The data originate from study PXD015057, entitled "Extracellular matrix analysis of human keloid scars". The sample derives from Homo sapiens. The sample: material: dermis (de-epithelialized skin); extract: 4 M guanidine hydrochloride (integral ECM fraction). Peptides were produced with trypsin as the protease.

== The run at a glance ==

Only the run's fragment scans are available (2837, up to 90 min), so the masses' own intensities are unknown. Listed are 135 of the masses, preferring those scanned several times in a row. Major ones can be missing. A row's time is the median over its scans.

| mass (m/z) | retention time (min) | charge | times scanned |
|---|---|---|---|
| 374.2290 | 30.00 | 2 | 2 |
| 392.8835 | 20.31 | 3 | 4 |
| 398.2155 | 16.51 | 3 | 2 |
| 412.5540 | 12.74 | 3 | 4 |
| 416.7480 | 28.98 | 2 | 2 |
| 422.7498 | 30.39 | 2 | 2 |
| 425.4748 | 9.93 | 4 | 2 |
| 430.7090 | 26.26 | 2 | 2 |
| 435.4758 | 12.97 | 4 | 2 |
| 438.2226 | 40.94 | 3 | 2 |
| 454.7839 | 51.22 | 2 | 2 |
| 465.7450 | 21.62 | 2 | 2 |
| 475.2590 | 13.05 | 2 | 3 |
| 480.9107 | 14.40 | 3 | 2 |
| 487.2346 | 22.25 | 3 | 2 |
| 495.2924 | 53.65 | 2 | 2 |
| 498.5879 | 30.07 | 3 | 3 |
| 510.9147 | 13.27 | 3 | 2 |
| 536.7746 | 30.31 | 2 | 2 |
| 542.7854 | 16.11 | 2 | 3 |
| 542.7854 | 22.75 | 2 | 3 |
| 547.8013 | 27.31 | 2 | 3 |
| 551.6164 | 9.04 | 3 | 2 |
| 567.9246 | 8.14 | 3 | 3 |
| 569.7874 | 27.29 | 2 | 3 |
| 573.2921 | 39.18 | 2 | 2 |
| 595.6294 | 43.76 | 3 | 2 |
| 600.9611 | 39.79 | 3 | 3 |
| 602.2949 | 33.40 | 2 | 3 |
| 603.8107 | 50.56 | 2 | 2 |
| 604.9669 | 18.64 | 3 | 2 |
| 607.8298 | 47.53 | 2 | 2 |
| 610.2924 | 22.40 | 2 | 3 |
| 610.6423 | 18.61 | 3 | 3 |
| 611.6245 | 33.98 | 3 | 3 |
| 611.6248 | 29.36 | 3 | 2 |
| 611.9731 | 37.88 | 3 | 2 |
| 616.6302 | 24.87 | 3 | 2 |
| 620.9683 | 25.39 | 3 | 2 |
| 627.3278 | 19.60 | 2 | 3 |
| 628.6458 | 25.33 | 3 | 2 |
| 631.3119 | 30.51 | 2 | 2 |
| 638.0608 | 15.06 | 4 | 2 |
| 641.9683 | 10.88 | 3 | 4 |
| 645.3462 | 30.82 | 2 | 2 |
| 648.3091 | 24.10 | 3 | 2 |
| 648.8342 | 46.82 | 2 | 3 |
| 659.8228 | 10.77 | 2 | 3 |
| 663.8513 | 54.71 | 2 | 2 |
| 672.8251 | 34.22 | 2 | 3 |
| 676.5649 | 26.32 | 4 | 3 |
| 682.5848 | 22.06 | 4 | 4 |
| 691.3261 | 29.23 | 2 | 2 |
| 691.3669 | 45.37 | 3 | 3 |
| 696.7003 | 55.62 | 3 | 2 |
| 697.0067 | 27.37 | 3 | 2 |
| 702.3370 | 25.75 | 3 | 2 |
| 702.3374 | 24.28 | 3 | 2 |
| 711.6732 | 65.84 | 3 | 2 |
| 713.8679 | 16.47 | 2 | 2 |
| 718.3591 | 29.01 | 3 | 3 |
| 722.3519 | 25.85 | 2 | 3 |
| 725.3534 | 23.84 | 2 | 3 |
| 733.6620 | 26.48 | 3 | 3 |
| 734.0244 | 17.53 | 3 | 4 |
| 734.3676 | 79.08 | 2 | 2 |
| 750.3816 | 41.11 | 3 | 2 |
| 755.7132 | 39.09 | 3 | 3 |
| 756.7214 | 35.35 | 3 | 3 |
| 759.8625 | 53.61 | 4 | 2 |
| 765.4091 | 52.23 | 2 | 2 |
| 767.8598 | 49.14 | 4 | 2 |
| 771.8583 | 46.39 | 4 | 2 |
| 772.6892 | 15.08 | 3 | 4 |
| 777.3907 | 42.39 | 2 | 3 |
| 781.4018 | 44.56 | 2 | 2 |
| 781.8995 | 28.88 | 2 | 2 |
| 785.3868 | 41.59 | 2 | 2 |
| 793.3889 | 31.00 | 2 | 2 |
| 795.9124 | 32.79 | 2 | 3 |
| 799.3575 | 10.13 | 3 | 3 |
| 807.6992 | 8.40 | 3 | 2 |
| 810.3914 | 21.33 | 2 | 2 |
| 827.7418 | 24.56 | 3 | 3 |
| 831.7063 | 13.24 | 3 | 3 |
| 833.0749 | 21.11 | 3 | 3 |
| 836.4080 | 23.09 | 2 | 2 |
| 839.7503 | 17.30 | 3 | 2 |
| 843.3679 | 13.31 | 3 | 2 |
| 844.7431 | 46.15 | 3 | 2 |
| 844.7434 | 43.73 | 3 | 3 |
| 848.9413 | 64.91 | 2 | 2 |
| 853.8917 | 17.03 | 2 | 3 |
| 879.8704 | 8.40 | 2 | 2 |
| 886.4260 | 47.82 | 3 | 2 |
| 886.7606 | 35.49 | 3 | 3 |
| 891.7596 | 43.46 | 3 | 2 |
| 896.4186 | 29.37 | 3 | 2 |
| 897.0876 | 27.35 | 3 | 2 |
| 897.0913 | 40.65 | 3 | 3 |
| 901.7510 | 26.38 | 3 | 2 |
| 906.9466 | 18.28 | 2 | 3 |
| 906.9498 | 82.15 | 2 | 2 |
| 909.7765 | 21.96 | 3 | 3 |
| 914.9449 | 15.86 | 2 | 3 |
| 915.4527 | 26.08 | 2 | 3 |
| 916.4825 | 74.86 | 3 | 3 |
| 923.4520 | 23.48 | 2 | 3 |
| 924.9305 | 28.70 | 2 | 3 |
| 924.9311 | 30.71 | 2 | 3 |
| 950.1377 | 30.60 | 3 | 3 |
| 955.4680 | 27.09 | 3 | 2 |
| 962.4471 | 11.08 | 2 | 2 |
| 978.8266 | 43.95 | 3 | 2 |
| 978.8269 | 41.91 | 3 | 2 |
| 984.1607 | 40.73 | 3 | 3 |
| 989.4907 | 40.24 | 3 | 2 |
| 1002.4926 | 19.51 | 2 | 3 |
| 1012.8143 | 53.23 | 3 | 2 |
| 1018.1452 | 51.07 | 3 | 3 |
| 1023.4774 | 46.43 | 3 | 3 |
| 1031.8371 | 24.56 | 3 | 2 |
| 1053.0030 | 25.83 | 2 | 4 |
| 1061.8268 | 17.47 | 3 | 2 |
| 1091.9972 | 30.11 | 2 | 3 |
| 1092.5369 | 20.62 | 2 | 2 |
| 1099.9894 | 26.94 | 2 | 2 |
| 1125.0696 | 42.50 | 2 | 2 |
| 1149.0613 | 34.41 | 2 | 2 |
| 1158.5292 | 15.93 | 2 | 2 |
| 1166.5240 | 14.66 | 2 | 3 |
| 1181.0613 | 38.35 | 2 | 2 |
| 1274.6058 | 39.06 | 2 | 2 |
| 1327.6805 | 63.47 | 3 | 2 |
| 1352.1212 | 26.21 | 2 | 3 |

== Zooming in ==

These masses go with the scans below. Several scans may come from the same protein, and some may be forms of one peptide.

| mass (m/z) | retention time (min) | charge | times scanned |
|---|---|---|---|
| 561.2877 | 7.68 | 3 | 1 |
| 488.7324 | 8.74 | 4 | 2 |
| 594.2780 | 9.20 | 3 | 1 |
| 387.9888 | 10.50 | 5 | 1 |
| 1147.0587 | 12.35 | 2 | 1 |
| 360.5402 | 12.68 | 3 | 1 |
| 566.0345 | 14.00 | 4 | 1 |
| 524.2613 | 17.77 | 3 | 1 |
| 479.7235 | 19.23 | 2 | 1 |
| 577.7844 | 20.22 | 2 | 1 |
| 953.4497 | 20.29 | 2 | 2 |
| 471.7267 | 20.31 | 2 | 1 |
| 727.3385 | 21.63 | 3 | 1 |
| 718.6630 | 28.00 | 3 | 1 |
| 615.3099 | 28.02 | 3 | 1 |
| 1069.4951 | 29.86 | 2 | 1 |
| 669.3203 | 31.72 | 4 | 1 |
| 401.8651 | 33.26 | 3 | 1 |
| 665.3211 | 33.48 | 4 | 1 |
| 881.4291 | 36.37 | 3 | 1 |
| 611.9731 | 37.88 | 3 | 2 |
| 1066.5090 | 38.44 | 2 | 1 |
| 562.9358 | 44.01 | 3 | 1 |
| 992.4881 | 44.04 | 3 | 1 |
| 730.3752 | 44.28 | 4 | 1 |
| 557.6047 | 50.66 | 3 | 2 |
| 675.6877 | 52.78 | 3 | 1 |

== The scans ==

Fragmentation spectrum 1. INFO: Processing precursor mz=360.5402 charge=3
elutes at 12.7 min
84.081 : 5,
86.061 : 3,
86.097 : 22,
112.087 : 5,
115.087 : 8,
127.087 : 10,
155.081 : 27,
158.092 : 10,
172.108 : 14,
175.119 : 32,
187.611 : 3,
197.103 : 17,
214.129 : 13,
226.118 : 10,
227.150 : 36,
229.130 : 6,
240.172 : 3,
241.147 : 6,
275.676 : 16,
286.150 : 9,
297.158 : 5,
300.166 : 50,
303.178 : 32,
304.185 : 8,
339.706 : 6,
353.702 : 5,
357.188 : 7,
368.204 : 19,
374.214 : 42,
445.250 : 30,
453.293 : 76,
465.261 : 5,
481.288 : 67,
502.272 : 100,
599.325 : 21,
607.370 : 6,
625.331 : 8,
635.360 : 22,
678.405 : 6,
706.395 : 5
Peak identities: [(175.119, "y1"), (303.178, "y3"), (374.214, "y4"), (187.611, "y4 2+"), (445.250, "y5"), (502.272, "y6"), (599.325, "y7"), (300.166, "y7 2+"), (214.129, "b2"), (368.204, "b4"), (481.288, "b5"), (241.147, "b5 2+"), (635.360, "b7"), (706.395, "b8"), (353.702, "b8 2+"), (158.092, "y1-NH3"), (229.130, "y2-NH3"), (286.150, "y3-NH3"), (357.188, "y4-NH3"), (197.103, "b2-NH3"), (453.293, "a5"), (607.370, "a7"), (678.405, "a8"), (127.087, "internal PG-CO"), (155.081, "internal PG"), (226.118, "internal PGA"), (86.097, "immonium L/I"), (112.087, "immonium R-NH3")]
Top hit: GRPGLPGAAGAR
Assignment confidence: 99%

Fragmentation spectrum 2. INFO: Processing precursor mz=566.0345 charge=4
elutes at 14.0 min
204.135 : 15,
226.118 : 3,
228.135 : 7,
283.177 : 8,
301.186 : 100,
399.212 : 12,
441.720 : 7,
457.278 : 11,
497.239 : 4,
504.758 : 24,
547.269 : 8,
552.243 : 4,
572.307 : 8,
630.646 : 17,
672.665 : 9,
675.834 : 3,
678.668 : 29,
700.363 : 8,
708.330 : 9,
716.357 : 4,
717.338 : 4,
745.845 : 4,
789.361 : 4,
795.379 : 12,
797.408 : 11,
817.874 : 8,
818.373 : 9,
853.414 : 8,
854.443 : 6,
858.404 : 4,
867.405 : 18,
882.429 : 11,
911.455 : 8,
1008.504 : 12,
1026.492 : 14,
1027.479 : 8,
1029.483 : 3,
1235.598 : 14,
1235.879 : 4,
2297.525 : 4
Peak identities: [(204.135, "y2"), (301.186, "y3"), (457.278, "y5"), (572.307, "y6"), (700.363, "y8"), (797.408, "y9"), (399.212, "y9 2+"), (854.443, "y10"), (911.455, "y11"), (1008.504, "y12"), (504.758, "y12 2+"), (630.646, "y21 3+"), (678.668, "y23 3+"), (716.357, "y24 3+"), (228.135, "b3"), (675.834, "b15 2+"), (1029.483, "b24 2+"), (283.177, "y3-H2O"), (1235.598, "b14-H2O"), (226.118, "internal PGA")]
Top hit: GGLGSP(+15.99)GPKGDKGEPGGPGADGVPGK
Assignment confidence: 35%
Alternatives: something else (65%)

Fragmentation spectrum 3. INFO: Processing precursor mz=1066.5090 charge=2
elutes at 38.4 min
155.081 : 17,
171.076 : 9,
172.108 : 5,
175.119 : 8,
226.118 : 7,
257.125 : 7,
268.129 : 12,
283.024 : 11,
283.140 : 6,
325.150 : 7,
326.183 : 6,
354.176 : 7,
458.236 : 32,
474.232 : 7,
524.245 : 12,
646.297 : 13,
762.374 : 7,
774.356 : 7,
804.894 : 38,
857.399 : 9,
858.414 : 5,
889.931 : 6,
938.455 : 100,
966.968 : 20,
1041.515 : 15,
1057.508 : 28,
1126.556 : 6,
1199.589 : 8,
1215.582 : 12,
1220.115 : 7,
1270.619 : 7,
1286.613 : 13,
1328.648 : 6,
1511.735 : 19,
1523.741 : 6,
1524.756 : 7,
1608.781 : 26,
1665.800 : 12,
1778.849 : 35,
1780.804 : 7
Peak identities: [(175.119, "y1"), (458.236, "y4"), (646.297, "y6"), (774.356, "y7"), (1057.508, "y10"), (1215.582, "y12"), (1286.613, "y13"), (1511.735, "y16"), (1608.781, "y17"), (804.894, "y17 2+"), (1665.800, "y18"), (1778.849, "y19"), (889.931, "y19 2+"), (938.455, "y20 2+"), (966.968, "y21 2+"), (257.125, "b4"), (354.176, "b5"), (524.245, "b7"), (172.108, "a3"), (326.183, "a5"), (155.081, "internal GP"), (171.076, "internal P(+15.99)G"), (226.118, "internal AGP"), (268.129, "internal GPP(+15.99)"), (325.150, "internal GPP(+15.99)G")]
Top hit: GAAGPP(+15.99)GPPGAAGTP(+15.99)GLQGMPGER
Assignment confidence: 65%
Alternatives: GAAGPP(+15.99)GPP(+15.99)GAAGTPGLQGMPGER (5%); something else (30%)
These differ only in where the modification sits.

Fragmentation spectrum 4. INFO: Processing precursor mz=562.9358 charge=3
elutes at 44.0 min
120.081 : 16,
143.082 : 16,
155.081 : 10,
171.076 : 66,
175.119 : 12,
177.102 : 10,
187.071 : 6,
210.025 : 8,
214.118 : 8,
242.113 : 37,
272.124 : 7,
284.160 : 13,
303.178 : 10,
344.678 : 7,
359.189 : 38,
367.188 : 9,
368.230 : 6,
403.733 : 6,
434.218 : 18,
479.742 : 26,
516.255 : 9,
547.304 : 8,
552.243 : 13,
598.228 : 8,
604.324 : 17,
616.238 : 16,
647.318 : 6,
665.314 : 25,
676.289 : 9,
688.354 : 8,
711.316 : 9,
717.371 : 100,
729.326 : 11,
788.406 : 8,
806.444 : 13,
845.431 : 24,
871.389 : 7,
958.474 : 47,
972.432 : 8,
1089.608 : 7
Peak identities: [(175.119, "y1"), (303.178, "y3"), (434.218, "y4"), (547.304, "y5"), (604.324, "y6"), (717.371, "y7"), (359.189, "y7 2+"), (788.406, "y8"), (845.431, "y9"), (958.474, "y10"), (479.742, "y10 2+"), (187.071, "b2"), (616.238, "b7"), (729.326, "b8"), (598.228, "b7-H2O"), (711.316, "b8-H2O"), (143.082, "internal GP(+15.99)-CO"), (171.076, "internal GP(+15.99)"), (242.113, "internal GP(+15.99)A"), (284.160, "internal GIP(+15.99)")]
Top hit: GEMGP(+15.99)AGIP(+15.99)GAP(+15.99)GLMGAR
Assignment confidence: 55%
Alternatives: GEM(+15.99)GPAGIP(+15.99)GAP(+15.99)GLMGAR (35%)
These differ only in where the modification sits.

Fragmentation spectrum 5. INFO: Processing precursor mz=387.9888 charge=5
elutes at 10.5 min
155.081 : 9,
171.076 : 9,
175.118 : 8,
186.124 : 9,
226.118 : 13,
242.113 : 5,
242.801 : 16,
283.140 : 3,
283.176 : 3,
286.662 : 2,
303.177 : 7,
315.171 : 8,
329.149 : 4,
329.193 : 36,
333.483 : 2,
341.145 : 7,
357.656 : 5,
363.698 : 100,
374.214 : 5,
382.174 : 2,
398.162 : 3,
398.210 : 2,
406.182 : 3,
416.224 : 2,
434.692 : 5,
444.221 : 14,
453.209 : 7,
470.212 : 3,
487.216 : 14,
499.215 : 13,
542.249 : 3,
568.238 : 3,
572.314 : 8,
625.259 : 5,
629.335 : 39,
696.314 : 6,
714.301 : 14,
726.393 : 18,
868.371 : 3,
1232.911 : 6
Peak identities: [(175.118, "y1"), (329.193, "y3"), (444.221, "y4"), (572.314, "y5"), (286.662, "y5 2+"), (629.335, "y6"), (315.171, "y6 2+"), (726.393, "y7"), (363.698, "y7 2+"), (242.801, "y7 3+"), (487.216, "b5"), (329.149, "b7 2+"), (714.301, "b8"), (357.656, "b8 2+"), (406.182, "b9 2+"), (868.371, "b10"), (434.692, "b10 2+"), (470.212, "b11 2+"), (283.140, "b3-H2O"), (341.145, "b4-NH3"), (171.076, "b4-NH3 2+"), (155.081, "internal GP"), (186.124, "internal KG"), (226.118, "internal PGA"), (283.176, "internal PGK"), (382.174, "internal P(+15.99)GGPG"), (453.209, "internal P(+15.99)GGPGA")]
Top hit: GDKGEP(+15.99)GGPGADGVPGKDGPR
Assignment confidence: 70%
Alternatives: something else (30%)

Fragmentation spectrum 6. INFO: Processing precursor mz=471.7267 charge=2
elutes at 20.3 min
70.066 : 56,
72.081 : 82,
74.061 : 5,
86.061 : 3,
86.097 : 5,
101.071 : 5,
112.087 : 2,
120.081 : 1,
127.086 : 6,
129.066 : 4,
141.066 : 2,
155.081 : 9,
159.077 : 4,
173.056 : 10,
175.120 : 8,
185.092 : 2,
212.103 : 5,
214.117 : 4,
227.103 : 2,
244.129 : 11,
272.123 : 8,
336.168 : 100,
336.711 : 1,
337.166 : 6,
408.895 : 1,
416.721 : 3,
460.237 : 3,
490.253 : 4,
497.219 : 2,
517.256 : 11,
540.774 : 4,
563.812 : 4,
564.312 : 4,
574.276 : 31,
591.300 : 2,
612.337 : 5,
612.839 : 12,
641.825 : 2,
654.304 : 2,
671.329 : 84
Peak identities: [(175.120, "y1"), (460.237, "y4"), (517.256, "y5"), (574.276, "y6"), (671.329, "y7"), (336.168, "y7 2+"), (173.056, "b2"), (272.123, "b3"), (654.304, "y7-NH3"), (244.129, "a3"), (127.086, "internal PG-CO"), (155.081, "internal PG"), (212.103, "internal PGG"), (497.219, "internal PGGPGM"), (70.066, "immonium P"), (72.081, "immonium V"), (112.087, "immonium R-NH3")]
Top hit: DGVPGGPGMR
Assignment confidence: 99%

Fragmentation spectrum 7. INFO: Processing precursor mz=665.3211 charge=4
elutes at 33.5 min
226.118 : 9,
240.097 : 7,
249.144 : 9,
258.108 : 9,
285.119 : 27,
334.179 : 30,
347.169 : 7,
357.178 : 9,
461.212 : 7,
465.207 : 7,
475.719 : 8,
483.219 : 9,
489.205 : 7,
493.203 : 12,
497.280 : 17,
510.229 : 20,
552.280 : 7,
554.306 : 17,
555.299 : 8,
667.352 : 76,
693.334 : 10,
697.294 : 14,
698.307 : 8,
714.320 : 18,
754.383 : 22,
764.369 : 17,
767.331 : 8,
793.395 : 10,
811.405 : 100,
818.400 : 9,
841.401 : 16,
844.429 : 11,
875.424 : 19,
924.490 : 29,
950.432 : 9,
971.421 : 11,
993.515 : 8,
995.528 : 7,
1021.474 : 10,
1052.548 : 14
Peak identities: [(497.280, "y5"), (249.144, "y5 2+"), (554.306, "y6"), (667.352, "y7"), (334.179, "y7 2+"), (754.383, "y8"), (811.405, "y9"), (924.490, "y10"), (995.528, "y11"), (1052.548, "y12"), (844.429, "y19 2+"), (489.205, "b5"), (714.320, "b8"), (971.421, "b11"), (793.395, "y9-H2O"), (697.294, "b8-NH3"), (461.212, "a5"), (226.118, "internal PGA"), (240.097, "internal P(+15.99)GS-H2O"), (258.108, "internal P(+15.99)GS"), (285.119, "internal P(+15.99)GN"), (483.219, "internal PGAP(+15.99)GS"), (510.229, "internal P(+15.99)GNPGA")]
Top hit: GFP(+15.99)GNPGAP(+15.99)GSPGPAGQQGAIGSP(+15.99)GPAGPR
Assignment confidence: 30%
Alternatives: something else (70%)

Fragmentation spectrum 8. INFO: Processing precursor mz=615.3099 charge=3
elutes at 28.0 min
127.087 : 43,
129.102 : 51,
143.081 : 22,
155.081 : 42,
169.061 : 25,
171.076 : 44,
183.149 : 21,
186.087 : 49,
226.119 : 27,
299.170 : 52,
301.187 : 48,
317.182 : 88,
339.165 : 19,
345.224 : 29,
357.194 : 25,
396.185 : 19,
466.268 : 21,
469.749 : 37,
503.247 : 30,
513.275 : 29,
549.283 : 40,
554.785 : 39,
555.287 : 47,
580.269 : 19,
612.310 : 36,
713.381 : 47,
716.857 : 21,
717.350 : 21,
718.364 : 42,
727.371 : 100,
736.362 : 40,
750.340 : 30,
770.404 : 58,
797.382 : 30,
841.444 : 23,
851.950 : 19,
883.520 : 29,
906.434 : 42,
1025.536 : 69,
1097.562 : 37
Peak identities: [(317.182, "y3"), (503.247, "y5"), (713.381, "y7"), (357.194, "y7 2+"), (770.404, "y8"), (841.444, "y9"), (469.749, "y10 2+"), (554.785, "y12 2+"), (736.362, "b9"), (906.434, "b11"), (299.170, "y3-H2O"), (129.102, "a2"), (226.119, "internal GPA"), (339.165, "internal P(+15.99)GPA"), (396.185, "internal P(+15.99)GPAG"), (555.287, "y12 2+ isotope")]
Top hit: VGP(+15.99)P(+15.99)GPAGAP(+15.99)GPAGPLGEP(+15.99)GK
Assignment confidence: 20%
Alternatives: VGPP(+15.99)GP(+15.99)AGAP(+15.99)GPAGPLGEP(+15.99)GK (20%); something else (60%)
These differ only in where the modification sits.

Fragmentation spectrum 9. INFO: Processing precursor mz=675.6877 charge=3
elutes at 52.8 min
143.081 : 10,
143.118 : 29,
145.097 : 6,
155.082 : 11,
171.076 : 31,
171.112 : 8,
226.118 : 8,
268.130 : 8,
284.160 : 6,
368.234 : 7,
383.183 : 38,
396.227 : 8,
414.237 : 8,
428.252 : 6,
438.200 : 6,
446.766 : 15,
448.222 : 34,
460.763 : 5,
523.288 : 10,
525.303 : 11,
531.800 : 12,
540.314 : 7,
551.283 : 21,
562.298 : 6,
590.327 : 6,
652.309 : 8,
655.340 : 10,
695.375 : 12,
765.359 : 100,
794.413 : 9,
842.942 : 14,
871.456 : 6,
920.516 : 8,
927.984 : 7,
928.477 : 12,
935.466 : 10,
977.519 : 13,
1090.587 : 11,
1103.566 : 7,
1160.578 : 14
Peak identities: [(448.222, "y4"), (652.309, "y6"), (765.359, "y7"), (383.183, "y7 2+"), (935.466, "y9"), (1103.566, "y11"), (1160.578, "y12"), (842.942, "y17 2+"), (871.456, "y18 2+"), (927.984, "y19 2+"), (171.112, "b2"), (284.160, "b3"), (1090.587, "b12"), (143.118, "a2"), (143.081, "internal P(+15.99)G-CO"), (155.082, "internal GP"), (171.076, "internal P(+15.99)G"), (226.118, "internal GPA"), (525.303, "internal P(+15.99)P(+15.99)GIK")]
Top hit: GLP(+15.99)GP(+15.99)P(+15.99)GIKGPAGIP(+15.99)GFP(+15.99)GMK
Assignment confidence: 30%
Alternatives: GLP(+15.99)GPP(+15.99)GIKGP(+15.99)AGIP(+15.99)GFP(+15.99)GMK (5%); something else (65%)
These differ only in where the modification sits.

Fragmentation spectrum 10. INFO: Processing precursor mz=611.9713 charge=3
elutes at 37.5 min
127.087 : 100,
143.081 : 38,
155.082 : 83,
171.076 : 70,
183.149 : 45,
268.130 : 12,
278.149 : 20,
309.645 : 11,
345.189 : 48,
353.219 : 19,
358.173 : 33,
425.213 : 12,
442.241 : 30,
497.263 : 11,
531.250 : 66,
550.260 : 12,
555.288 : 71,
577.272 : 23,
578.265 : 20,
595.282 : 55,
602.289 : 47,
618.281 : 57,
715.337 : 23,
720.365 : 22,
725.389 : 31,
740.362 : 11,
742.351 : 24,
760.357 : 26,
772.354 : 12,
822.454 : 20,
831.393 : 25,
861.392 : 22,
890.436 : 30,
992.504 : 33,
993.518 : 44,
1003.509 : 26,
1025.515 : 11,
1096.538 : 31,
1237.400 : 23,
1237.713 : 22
Peak identities: [(345.189, "y3"), (531.250, "y5"), (602.289, "y6"), (760.357, "y8"), (831.393, "y9"), (155.082, "b2"), (268.130, "b3"), (550.260, "b6"), (720.365, "b8"), (890.436, "b10"), (1003.509, "b11"), (742.351, "y8-H2O"), (1096.538, "y12-H2O"), (127.087, "a2"), (143.081, "internal P(+15.99)G-CO"), (171.076, "internal P(+15.99)G")]
Top hit: GPP(+15.99)GPQGLP(+15.99)GLAGTAGEP(+15.99)GR
Assignment confidence: 35%
Alternatives: something else (65%)

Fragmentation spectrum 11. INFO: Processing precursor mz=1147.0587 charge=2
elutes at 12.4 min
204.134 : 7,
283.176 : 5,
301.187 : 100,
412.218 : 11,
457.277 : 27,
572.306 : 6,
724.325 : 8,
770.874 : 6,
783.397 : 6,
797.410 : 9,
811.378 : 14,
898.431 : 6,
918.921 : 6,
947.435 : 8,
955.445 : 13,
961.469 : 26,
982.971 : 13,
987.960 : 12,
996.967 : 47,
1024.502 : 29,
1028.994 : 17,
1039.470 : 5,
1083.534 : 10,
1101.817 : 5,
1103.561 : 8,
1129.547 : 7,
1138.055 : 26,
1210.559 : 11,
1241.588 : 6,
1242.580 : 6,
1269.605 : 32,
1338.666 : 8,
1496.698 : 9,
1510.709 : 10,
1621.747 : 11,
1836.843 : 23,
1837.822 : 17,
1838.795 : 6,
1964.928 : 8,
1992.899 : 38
Peak identities: [(204.134, "y2"), (301.187, "y3"), (457.277, "y5"), (572.306, "y6"), (797.410, "y9"), (1024.502, "y12"), (1210.559, "y14"), (1338.666, "y15"), (1510.709, "y17"), (961.469, "y21 2+"), (783.397, "b9"), (955.445, "b11"), (1083.534, "b12"), (1269.605, "b14"), (1496.698, "b17"), (1836.843, "b21"), (918.921, "b21 2+"), (947.435, "b22 2+"), (1992.899, "b23"), (996.967, "b23 2+"), (283.176, "y3-H2O"), (987.960, "b23-H2O 2+"), (1964.928, "a23"), (1138.055, "p-H2O 2+"), (412.218, "internal P(+15.99)GP(+15.99)K")]
Top hit: GGLGSP(+15.99)GP(+15.99)KGDKGEP(+15.99)GGPGADGVPGK
Assignment confidence: 40%
Alternatives: something else (60%)

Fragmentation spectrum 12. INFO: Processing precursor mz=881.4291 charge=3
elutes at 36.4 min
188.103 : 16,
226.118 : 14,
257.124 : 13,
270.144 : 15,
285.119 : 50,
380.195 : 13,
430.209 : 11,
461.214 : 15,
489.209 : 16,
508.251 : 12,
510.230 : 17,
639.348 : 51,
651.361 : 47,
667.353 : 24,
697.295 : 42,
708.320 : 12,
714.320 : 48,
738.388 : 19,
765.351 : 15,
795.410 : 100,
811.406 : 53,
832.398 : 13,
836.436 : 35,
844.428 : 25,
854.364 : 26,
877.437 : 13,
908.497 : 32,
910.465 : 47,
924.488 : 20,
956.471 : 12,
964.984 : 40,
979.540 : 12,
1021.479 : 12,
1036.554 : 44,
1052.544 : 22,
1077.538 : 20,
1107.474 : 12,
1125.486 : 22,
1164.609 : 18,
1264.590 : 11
Peak identities: [(651.361, "y7"), (738.388, "y8"), (795.410, "y9"), (908.497, "y10"), (979.540, "y11"), (1036.554, "y12"), (1164.609, "y13"), (844.428, "y19 2+"), (964.984, "y22 2+"), (1077.538, "y25 2+"), (489.209, "b5"), (714.320, "b8"), (1125.486, "b13"), (956.471, "y22-NH3 2+"), (697.295, "b8-NH3"), (1107.474, "b13-H2O"), (461.214, "a5"), (226.118, "internal PGA"), (257.124, "internal QQ"), (285.119, "internal P(+15.99)GN"), (380.195, "internal PGAPG"), (510.230, "internal P(+15.99)GNPGA")]
Top hit: GFP(+15.99)GNPGAPGSP(+15.99)GPAGQQGAIGSPGPAGPR
Assignment confidence: 20%
Alternatives: GFP(+15.99)GNPGAP(+15.99)GSPGPAGQQGAIGSPGPAGPR (15%); something else (65%)
These differ only in where the modification sits.

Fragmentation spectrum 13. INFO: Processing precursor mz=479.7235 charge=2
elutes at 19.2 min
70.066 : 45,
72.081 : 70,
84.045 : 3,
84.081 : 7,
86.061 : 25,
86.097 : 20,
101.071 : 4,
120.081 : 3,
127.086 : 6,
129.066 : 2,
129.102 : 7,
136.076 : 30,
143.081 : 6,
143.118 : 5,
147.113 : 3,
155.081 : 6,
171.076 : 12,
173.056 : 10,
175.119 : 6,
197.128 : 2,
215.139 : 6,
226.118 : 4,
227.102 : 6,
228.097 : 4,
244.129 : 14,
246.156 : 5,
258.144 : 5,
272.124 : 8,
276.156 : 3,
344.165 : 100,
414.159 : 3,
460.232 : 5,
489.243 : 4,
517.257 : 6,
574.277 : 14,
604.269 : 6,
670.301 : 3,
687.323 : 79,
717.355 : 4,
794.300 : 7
Against scan 6, the neutral mass is about 15.99 Da heavier. Recurring here: scan 6's b2, b3, y1, y4, y5 and y6. Shifted by that mass, divided by the ion's charge: scan 6's y7 to 687.323, y7 2+ to 344.165.
Peak identities: [(175.119, "y1"), (460.232, "y4"), (517.257, "y5"), (574.277, "y6"), (687.323, "y7"), (344.165, "y7 2+"), (173.056, "b2"), (272.124, "b3"), (670.301, "y7-NH3"), (244.129, "a3"), (127.086, "internal GP-CO"), (143.081, "internal P(+15.99)G-CO"), (155.081, "internal GP"), (171.076, "internal P(+15.99)G"), (228.097, "internal P(+15.99)GG"), (70.066, "immonium P"), (72.081, "immonium V")]
Top hit: DGVP(+15.99)GGPGMR
Assignment confidence: 90%

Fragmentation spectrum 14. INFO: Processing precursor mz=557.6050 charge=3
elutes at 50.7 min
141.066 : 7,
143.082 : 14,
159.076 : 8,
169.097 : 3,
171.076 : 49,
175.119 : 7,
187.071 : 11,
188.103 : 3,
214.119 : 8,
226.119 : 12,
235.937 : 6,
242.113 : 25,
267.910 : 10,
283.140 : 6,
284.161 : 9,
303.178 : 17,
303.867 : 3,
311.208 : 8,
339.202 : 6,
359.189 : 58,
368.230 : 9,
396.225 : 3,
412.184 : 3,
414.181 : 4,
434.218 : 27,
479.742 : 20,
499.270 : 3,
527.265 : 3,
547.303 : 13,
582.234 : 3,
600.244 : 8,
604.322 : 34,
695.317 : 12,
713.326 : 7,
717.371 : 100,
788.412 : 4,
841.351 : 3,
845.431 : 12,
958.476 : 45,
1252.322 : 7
Peak identities: [(175.119, "y1"), (303.178, "y3"), (434.218, "y4"), (547.303, "y5"), (604.322, "y6"), (717.371, "y7"), (359.189, "y7 2+"), (788.412, "y8"), (845.431, "y9"), (958.476, "y10"), (479.742, "y10 2+"), (187.071, "b2"), (600.244, "b7"), (713.326, "b8"), (582.234, "b7-H2O"), (695.317, "b8-H2O"), (159.076, "a2"), (143.082, "internal P(+15.99)G-CO"), (169.097, "internal PA"), (171.076, "internal P(+15.99)G"), (226.119, "internal GPA"), (242.113, "internal P(+15.99)GA"), (283.140, "internal GPAG"), (284.161, "internal GIP(+15.99)"), (339.202, "internal PAGI"), (412.184, "internal P(+15.99)GAP(+15.99)G")]
Top hit: GEMGPAGIP(+15.99)GAP(+15.99)GLMGAR
Assignment confidence: 90%

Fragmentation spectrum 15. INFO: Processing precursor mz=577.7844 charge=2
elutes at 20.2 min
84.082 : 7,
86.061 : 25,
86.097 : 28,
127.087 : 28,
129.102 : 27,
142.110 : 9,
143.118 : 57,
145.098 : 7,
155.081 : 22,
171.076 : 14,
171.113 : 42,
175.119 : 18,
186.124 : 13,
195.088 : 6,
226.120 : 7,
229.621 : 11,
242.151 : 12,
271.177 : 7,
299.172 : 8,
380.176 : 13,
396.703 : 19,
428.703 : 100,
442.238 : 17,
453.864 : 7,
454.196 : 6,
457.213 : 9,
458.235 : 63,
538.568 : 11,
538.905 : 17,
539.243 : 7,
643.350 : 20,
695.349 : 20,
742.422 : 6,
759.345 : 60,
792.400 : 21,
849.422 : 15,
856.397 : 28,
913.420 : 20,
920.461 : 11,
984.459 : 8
Peak identities: [(175.119, "y1"), (458.235, "y4"), (759.345, "y7"), (380.176, "y7 2+"), (856.397, "y8"), (428.703, "y8 2+"), (913.420, "y9"), (457.213, "y9 2+"), (984.459, "y10"), (171.113, "b2"), (242.151, "b3"), (299.172, "b4"), (143.118, "a2"), (271.177, "a4"), (127.087, "internal GP-CO"), (155.081, "internal GP"), (171.076, "internal P(+15.99)G"), (226.120, "internal AGP"), (86.097, "immonium L/I")]
Top hit: GLAGPP(+15.99)GMP(+15.99)GP(+15.99)R
Assignment confidence: 65%
Alternatives: something else (35%)

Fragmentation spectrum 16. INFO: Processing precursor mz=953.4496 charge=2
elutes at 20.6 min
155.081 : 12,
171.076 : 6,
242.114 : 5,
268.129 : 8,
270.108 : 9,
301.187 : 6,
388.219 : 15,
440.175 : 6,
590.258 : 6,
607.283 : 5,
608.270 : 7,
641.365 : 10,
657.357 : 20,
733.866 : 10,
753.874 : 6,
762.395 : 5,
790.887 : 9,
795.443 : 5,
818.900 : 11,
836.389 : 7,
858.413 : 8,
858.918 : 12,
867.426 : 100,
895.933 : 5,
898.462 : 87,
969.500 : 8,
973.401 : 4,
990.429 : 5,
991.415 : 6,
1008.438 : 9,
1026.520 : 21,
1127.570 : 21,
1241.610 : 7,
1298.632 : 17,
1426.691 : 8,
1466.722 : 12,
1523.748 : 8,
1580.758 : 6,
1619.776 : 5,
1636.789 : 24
Peak identities: [(301.187, "y3"), (388.219, "y4"), (657.357, "y7"), (898.462, "y10"), (969.500, "y11"), (1026.520, "y12"), (1127.570, "y13"), (1241.610, "y14"), (1298.632, "y15"), (1466.722, "y17"), (733.866, "y17 2+"), (1523.748, "y18"), (1636.789, "y19"), (818.900, "y19 2+"), (867.426, "y20 2+"), (895.933, "y21 2+"), (270.108, "b3"), (440.175, "b5"), (608.270, "b7"), (1008.438, "b12"), (1619.776, "y19-NH3"), (858.413, "y20-H2O 2+"), (858.918, "y20-NH3 2+"), (590.258, "b7-H2O"), (990.429, "b12-H2O"), (991.415, "b12-NH3"), (242.114, "a3"), (155.081, "internal GP"), (171.076, "internal P(+15.99)G"), (268.129, "internal GPP(+15.99)")]
Top hit: DGPP(+15.99)GPAGNTGAPGSP(+15.99)GVSGPK
Assignment confidence: 65%
Alternatives: DGPP(+15.99)GPAGNTGAP(+15.99)GSPGVSGPK (10%); something else (25%)
These differ only in where the modification sits.

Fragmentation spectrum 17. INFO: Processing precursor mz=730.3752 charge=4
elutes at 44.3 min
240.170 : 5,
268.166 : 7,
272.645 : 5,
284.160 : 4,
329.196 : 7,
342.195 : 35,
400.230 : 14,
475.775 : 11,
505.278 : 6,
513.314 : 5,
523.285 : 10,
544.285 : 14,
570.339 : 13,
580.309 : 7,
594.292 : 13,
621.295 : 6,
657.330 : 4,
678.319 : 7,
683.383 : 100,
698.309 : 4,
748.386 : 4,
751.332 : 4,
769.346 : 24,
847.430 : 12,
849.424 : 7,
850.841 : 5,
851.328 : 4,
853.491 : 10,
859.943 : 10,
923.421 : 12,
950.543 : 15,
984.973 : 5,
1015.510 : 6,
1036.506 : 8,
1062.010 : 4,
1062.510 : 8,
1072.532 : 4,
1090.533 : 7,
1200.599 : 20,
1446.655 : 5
Peak identities: [(329.196, "y3"), (400.230, "y4"), (513.314, "y5"), (570.339, "y6"), (683.383, "y7"), (342.195, "y7 2+"), (853.491, "y9"), (950.543, "y10"), (475.775, "y10 2+"), (859.943, "y19 2+"), (523.285, "b6"), (580.309, "b7"), (847.430, "b10"), (1072.532, "b13"), (1200.599, "b14"), (984.973, "b23 2+"), (1062.010, "b25 2+"), (505.278, "b6-H2O"), (268.166, "internal GPI"), (284.160, "internal GLP(+15.99)"), (1062.510, "b25 2+ isotope")]
Top hit: GPTGPIGPP(+15.99)GPAGQPGDKGEGGAPGLP(+15.99)GIAGPR
Assignment confidence: 35%
Alternatives: something else (65%)

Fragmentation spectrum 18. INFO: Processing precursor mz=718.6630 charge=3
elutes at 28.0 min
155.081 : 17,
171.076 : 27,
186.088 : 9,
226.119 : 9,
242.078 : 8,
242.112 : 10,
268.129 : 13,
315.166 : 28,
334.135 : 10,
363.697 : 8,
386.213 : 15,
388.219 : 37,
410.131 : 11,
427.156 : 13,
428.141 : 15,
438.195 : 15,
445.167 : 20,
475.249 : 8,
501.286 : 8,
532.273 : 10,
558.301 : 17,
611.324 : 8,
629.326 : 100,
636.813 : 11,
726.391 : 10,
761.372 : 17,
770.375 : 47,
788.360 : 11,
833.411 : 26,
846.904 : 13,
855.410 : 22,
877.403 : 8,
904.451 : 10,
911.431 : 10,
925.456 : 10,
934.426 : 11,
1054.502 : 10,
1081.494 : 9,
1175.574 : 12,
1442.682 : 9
Peak identities: [(388.219, "y4"), (475.249, "y5"), (532.273, "y6"), (629.326, "y7"), (315.166, "y7 2+"), (833.411, "y9"), (904.451, "y10"), (1175.574, "y13"), (636.813, "y14 2+"), (1442.682, "y16"), (770.375, "y17 2+"), (855.410, "y19 2+"), (445.167, "b5"), (761.372, "y17-H2O 2+"), (846.904, "y19-NH3 2+"), (242.078, "b3-H2O"), (427.156, "b5-H2O"), (428.141, "b5-NH3"), (155.081, "internal GP"), (171.076, "internal P(+15.99)G"), (186.088, "internal GQ"), (242.112, "internal QP(+15.99)"), (268.129, "internal P(+15.99)GP"), (438.195, "internal P(+15.99)GPP(+15.99)G")]
Top hit: GSDGQP(+15.99)GPP(+15.99)GPP(+15.99)GTAGFPGSP(+15.99)GAK
Assignment confidence: 40%
Alternatives: something else (60%)

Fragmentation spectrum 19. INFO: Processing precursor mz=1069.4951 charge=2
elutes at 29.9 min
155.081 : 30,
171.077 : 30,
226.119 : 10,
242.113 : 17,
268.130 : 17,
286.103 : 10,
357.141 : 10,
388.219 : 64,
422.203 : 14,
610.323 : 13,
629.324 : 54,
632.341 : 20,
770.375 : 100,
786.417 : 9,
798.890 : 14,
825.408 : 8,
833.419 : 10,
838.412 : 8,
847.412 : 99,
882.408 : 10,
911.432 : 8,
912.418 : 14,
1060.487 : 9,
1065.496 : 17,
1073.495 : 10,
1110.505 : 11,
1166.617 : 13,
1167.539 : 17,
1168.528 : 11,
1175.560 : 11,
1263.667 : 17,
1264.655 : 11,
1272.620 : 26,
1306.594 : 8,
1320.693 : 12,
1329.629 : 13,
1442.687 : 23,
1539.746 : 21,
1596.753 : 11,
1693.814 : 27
Peak identities: [(388.219, "y4"), (629.324, "y7"), (833.419, "y9"), (1175.560, "y13"), (1272.620, "y14"), (1329.629, "y15"), (1442.687, "y16"), (1539.746, "y17"), (770.375, "y17 2+"), (1596.753, "y18"), (798.890, "y18 2+"), (1693.814, "y19"), (847.412, "y19 2+"), (911.432, "y20 2+"), (838.412, "y19-H2O 2+"), (1060.487, "p-H2O 2+"), (155.081, "internal PG"), (171.077, "internal P(+15.99)G"), (226.119, "internal QP"), (242.113, "internal PGS"), (268.130, "internal GPP(+15.99)"), (422.203, "internal PGPP(+15.99)G")]
Top hit: GSDGQPGPP(+15.99)GPP(+15.99)GTAGFPGSP(+15.99)GAK
Assignment confidence: 40%
Alternatives: something else (60%)

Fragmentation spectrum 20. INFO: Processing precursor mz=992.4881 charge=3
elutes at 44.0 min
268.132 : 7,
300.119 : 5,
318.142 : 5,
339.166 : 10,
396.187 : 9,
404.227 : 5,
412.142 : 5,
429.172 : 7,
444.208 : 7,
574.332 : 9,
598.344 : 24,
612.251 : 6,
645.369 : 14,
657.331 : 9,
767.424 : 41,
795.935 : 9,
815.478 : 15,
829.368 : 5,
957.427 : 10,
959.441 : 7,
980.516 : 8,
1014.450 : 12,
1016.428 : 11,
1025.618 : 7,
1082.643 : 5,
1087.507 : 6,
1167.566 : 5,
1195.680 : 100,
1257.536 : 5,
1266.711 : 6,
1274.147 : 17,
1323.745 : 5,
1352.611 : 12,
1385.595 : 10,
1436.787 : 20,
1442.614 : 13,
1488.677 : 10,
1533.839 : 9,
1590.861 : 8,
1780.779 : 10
Peak identities: none made
Top hit: none found

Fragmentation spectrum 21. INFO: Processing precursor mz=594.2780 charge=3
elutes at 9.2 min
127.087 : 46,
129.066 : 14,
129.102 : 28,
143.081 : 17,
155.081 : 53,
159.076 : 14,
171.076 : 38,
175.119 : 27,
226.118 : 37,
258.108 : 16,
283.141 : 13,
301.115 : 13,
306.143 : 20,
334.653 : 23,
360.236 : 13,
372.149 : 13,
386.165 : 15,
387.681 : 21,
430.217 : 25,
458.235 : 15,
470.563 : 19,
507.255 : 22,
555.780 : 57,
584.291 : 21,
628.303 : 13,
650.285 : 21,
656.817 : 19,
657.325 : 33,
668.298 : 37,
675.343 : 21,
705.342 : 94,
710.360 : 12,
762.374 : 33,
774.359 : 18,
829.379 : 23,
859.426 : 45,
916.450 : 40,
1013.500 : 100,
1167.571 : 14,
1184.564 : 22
Peak identities: [(175.119, "y1"), (458.235, "y4"), (657.325, "y7"), (829.379, "y9"), (1184.564, "y13"), (628.303, "y14 2+"), (656.817, "y15 2+"), (705.342, "y16 2+"), (301.115, "b4"), (372.149, "b5"), (226.118, "internal GAP"), (283.141, "internal GAPG")]
Top hit: GDAGAPGAP(+15.99)GGKGDAGAPGER
Assignment confidence: 40%
Alternatives: something else (60%)

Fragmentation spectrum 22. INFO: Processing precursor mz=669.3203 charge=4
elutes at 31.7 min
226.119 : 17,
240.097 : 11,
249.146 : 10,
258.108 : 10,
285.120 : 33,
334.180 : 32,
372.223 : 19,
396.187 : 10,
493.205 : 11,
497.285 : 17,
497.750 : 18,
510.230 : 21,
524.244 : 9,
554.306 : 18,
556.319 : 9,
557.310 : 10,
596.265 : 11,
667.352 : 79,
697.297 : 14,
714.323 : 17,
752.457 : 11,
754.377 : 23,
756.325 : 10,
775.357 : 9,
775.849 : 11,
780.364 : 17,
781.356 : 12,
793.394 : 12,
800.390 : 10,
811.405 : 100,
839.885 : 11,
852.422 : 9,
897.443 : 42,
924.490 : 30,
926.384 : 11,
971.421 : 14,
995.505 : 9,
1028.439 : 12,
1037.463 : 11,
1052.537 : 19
Peak identities: [(497.285, "y5"), (249.146, "y5 2+"), (554.306, "y6"), (667.352, "y7"), (334.180, "y7 2+"), (754.377, "y8"), (811.405, "y9"), (924.490, "y10"), (1052.537, "y12"), (852.422, "y19 2+"), (714.323, "b8"), (971.421, "b11"), (793.394, "y9-H2O"), (697.297, "b8-NH3"), (226.119, "internal GPA"), (240.097, "internal P(+15.99)GS-H2O"), (258.108, "internal P(+15.99)GS"), (285.120, "internal GNP(+15.99)"), (396.187, "internal P(+15.99)GPAG"), (510.230, "internal PGNP(+15.99)GA"), (524.244, "internal P(+15.99)GPAGQ")]
Top hit: GFPGNP(+15.99)GAP(+15.99)GSP(+15.99)GPAGQQGAIGSP(+15.99)GPAGPR
Assignment confidence: 15%
Alternatives: GFP(+15.99)GNPGAP(+15.99)GSP(+15.99)GPAGQQGAIGSP(+15.99)GPAGPR (15%); something else (70%)
These differ only in where the modification sits.

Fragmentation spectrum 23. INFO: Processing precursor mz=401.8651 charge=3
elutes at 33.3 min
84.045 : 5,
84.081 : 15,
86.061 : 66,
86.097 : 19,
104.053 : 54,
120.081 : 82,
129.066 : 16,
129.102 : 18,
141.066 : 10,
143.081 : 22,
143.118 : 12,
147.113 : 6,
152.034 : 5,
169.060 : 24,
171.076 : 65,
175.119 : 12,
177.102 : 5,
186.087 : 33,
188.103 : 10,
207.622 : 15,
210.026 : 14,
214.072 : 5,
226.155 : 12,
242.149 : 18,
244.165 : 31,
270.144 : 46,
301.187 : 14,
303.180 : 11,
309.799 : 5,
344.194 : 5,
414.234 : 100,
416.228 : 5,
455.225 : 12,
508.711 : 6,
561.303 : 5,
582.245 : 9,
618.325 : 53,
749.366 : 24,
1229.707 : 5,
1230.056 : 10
Peak identities: [(147.113, "y1"), (244.165, "y2"), (301.187, "y3"), (414.234, "y4"), (207.622, "y4 2+"), (561.303, "y5"), (618.325, "y6"), (749.366, "y7"), (186.087, "b2"), (455.225, "b5"), (129.102, "y1-H2O"), (226.155, "y2-H2O"), (169.060, "b2-NH3"), (143.081, "internal P(+15.99)G-CO"), (171.076, "internal P(+15.99)G"), (270.144, "internal P(+15.99)GV"), (84.045, "immonium Q-NH3"), (84.081, "immonium K-NH3"), (104.053, "immonium M"), (120.081, "immonium F")]
Top hit: GQP(+15.99)GVMGFP(+15.99)GPK
Assignment confidence: 70%
Alternatives: something else (30%)

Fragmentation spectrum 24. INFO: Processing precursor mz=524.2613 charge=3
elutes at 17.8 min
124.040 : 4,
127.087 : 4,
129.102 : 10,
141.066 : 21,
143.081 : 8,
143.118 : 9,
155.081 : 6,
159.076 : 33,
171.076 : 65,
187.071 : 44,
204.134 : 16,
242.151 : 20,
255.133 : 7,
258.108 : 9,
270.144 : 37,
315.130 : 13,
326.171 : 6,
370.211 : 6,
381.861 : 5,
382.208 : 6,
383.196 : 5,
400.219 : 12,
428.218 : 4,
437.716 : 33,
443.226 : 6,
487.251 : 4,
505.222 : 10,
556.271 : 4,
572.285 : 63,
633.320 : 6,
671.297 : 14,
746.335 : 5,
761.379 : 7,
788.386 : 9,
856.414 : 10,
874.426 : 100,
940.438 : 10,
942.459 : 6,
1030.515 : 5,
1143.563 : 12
Peak identities: [(204.134, "y2"), (505.222, "y5"), (633.320, "y6"), (761.379, "y8"), (874.426, "y9"), (437.716, "y9 2+"), (487.251, "y10 2+"), (1030.515, "y11"), (1143.563, "y12"), (572.285, "y12 2+"), (187.071, "b2"), (258.108, "b3"), (315.130, "b4"), (428.218, "b5"), (129.102, "y1-H2O"), (856.414, "y9-H2O"), (159.076, "a2"), (400.219, "a5"), (143.081, "internal P(+15.99)G-CO"), (171.076, "internal P(+15.99)G"), (242.151, "internal AGI"), (270.144, "internal P(+15.99)GV"), (370.211, "internal P(+15.99)GAK"), (556.271, "internal P(+15.99)GAKGE")]
Top hit: GEAGIP(+15.99)GVP(+15.99)GAKGEDGK
Assignment confidence: 90%

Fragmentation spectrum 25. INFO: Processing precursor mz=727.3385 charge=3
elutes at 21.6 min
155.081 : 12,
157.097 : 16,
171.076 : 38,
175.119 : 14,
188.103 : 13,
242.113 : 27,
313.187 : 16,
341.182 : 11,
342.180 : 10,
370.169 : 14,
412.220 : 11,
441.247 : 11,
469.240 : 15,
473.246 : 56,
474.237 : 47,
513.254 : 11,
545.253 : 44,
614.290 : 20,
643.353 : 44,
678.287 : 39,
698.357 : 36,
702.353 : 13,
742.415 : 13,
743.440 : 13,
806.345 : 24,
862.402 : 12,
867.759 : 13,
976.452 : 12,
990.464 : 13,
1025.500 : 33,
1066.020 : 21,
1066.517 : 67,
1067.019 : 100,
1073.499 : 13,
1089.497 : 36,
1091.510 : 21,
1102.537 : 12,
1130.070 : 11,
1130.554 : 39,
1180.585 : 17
Peak identities: [(175.119, "y1"), (678.287, "y6"), (806.345, "y7"), (976.452, "y9"), (1089.497, "y10"), (545.253, "y10 2+"), (862.402, "b11"), (990.464, "b13"), (1091.510, "b14"), (614.290, "y6-CH4SO"), (1025.500, "y10-CH4SO"), (513.254, "y10-CH4SO 2+"), (1073.499, "b14-H2O"), (242.113, "internal P(+15.99)GA"), (370.169, "internal P(+15.99)GAAG"), (412.220, "internal P(+15.99)GLQ"), (469.240, "internal P(+15.99)GLQG")]
Top hit: GAAGPP(+15.99)GPP(+15.99)GAAGTP(+15.99)GLQGM(+15.99)P(+15.99)GER
Assignment confidence: 30%
Alternatives: something else (70%)

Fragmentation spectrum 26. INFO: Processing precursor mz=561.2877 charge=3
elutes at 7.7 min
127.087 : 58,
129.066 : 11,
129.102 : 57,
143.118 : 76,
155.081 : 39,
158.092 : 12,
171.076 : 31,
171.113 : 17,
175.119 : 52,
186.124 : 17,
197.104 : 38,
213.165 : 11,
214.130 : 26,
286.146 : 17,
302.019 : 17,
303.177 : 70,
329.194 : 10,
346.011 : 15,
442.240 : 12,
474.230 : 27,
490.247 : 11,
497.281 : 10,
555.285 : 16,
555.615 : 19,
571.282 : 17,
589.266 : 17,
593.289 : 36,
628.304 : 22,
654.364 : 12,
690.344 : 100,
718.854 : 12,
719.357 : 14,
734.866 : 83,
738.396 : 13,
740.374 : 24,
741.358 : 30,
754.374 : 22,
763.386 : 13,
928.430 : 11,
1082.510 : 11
Peak identities: [(175.119, "y1"), (303.177, "y3"), (589.266, "y6"), (593.289, "y13 2+"), (734.866, "y16 2+"), (490.247, "y16 3+"), (214.130, "b2"), (497.281, "b5"), (738.396, "b8"), (690.344, "b15 2+"), (718.854, "b16 2+"), (754.374, "b17 2+"), (158.092, "y1-NH3"), (197.104, "b2-NH3"), (555.285, "p-H2O 3+"), (555.615, "p-NH3 3+"), (129.066, "internal GA"), (143.118, "internal GL-CO"), (171.076, "internal P(+15.99)G"), (171.113, "internal GL"), (719.357, "b16 2+ isotope")]
Top hit: GRP(+15.99)GLP(+15.99)GAAGARGNDGAR
Assignment confidence: 40%
Alternatives: something else (60%)

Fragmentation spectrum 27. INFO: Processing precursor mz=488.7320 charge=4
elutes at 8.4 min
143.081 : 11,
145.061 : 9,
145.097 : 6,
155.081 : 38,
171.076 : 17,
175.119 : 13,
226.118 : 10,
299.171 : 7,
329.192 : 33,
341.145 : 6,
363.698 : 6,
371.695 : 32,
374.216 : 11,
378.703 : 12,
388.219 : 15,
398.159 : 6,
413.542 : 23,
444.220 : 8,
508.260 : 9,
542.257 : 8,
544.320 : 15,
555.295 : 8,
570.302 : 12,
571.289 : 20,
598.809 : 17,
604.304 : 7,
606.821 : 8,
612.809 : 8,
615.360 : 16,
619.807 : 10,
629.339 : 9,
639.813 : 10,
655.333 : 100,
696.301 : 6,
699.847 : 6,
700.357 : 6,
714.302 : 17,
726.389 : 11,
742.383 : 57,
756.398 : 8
Peak identities: [(175.119, "y1"), (329.192, "y3"), (444.220, "y4"), (629.339, "y6"), (742.383, "y7"), (371.695, "y7 2+"), (571.289, "y12 2+"), (619.807, "y13 2+"), (413.542, "y13 3+"), (714.302, "b8"), (555.295, "y5-NH3"), (639.813, "y14-NH3 2+"), (341.145, "b4-NH3"), (171.076, "b4-NH3 2+"), (696.301, "b8-H2O"), (145.061, "a2"), (155.081, "internal GP"), (226.118, "internal PGA"), (299.171, "internal P(+15.99)GK")]
Top hit: GDKGEP(+15.99)GGPGADGVP(+15.99)GKDGPR
Assignment confidence: 35%
Alternatives: something else (65%)

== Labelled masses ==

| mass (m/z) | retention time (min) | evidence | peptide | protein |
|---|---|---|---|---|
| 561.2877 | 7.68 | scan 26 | GRP(+15.99)GLP(+15.99)GAAGARGNDGAR (only a guess) | COL3A1, if the peptide is right |
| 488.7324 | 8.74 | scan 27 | GDKGEP(+15.99)GGPGADGVP(+15.99)GKDGPR (only a guess) | COL3A1, if the peptide is right |
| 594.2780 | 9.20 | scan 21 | GDAGAPGAP(+15.99)GGKGDAGAPGER (only a guess) | COL3A1, if the peptide is right |
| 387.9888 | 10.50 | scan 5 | GDKGEP(+15.99)GGPGADGVPGKDGPR (uncertain) | COL3A1, if the peptide is right |
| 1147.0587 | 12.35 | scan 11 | GGLGSP(+15.99)GP(+15.99)KGDKGEP(+15.99)GGPGADGVPGK (only a guess) | COL3A1, if the peptide is right |
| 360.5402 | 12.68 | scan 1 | GRPGLPGAAGAR | COL3A1 |
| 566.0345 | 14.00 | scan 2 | GGLGSP(+15.99)GPKGDKGEPGGPGADGVPGK (only a guess) | COL3A1, if the peptide is right |
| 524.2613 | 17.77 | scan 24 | GEAGIP(+15.99)GVP(+15.99)GAKGEDGK | COL3A1 |
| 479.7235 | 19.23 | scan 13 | DGVP(+15.99)GGPGMR | COL3A1 |
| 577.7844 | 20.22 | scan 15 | GLAGPP(+15.99)GMP(+15.99)GP(+15.99)R (uncertain) | COL3A1, if the peptide is right |
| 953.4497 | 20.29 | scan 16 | DGPP(+15.99)GPAGNTGAPGSP(+15.99)GVSGPK (uncertain) | COL3A1, if the peptide is right |
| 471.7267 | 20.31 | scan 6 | DGVPGGPGMR | COL3A1 |
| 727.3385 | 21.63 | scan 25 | GAAGPP(+15.99)GPP(+15.99)GAAGTP(+15.99)GLQGM(+15.99)P(+15.99)GER (only a guess) | COL3A1, if the peptide is right |
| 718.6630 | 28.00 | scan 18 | GSDGQP(+15.99)GPP(+15.99)GPP(+15.99)GTAGFPGSP(+15.99)GAK (only a guess) | COL3A1, if the peptide is right |
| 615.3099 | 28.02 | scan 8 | VGP(+15.99)P(+15.99)GPAGAP(+15.99)GPAGPLGEP(+15.99)GK (only a guess) | COL5A2, if the peptide is right |
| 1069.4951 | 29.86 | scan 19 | GSDGQPGPP(+15.99)GPP(+15.99)GTAGFPGSP(+15.99)GAK (only a guess) | COL3A1, if the peptide is right |
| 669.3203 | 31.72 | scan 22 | GFPGNP(+15.99)GAP(+15.99)GSP(+15.99)GPAGQQGAIGSP(+15.99)GPAGPR (only a guess) | COL3A1, if the peptide is right |
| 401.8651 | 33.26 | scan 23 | GQP(+15.99)GVMGFP(+15.99)GPK (uncertain) | COL3A1 (or a close relative), if the peptide is right |
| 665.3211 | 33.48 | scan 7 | GFP(+15.99)GNPGAP(+15.99)GSPGPAGQQGAIGSP(+15.99)GPAGPR (only a guess) | COL3A1, if the peptide is right |
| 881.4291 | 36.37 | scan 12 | GFP(+15.99)GNPGAPGSP(+15.99)GPAGQQGAIGSPGPAGPR (only a guess) | COL3A1, if the peptide is right |
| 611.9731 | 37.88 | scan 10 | GPP(+15.99)GPQGLP(+15.99)GLAGTAGEP(+15.99)GR (only a guess) | COL3A1, if the peptide is right |
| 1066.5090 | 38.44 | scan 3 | GAAGPP(+15.99)GPPGAAGTP(+15.99)GLQGMPGER (uncertain) | COL3A1, if the peptide is right |
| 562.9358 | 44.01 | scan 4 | GEMGP(+15.99)AGIP(+15.99)GAP(+15.99)GLMGAR (site uncertain) | COL3A1 |
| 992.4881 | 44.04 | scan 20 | unlabelled | - |
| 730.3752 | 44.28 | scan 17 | GPTGPIGPP(+15.99)GPAGQPGDKGEGGAPGLP(+15.99)GIAGPR (only a guess) | COL3A1, if the peptide is right |
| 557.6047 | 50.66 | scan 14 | GEMGPAGIP(+15.99)GAP(+15.99)GLMGAR | COL3A1 |
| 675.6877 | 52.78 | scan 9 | GLP(+15.99)GP(+15.99)P(+15.99)GIKGPAGIP(+15.99)GFP(+15.99)GMK (only a guess) | COL3A1, if the peptide is right |

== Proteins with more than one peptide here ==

- Scans 1, 4, 6, 13, 14 and 24: 4 peptides of Collagen alpha-1(III) chain (COL3A1, P02461). These scans cover residues 309-320, 396-413, 450-466 and 527-536 of its 1466 residues. Scans 2, 3, 5, 7, 9, 10, 11, 12, 15, 16, 17, 18, 19, 21, 22, 23, 25, 26 and 27 may belong here too.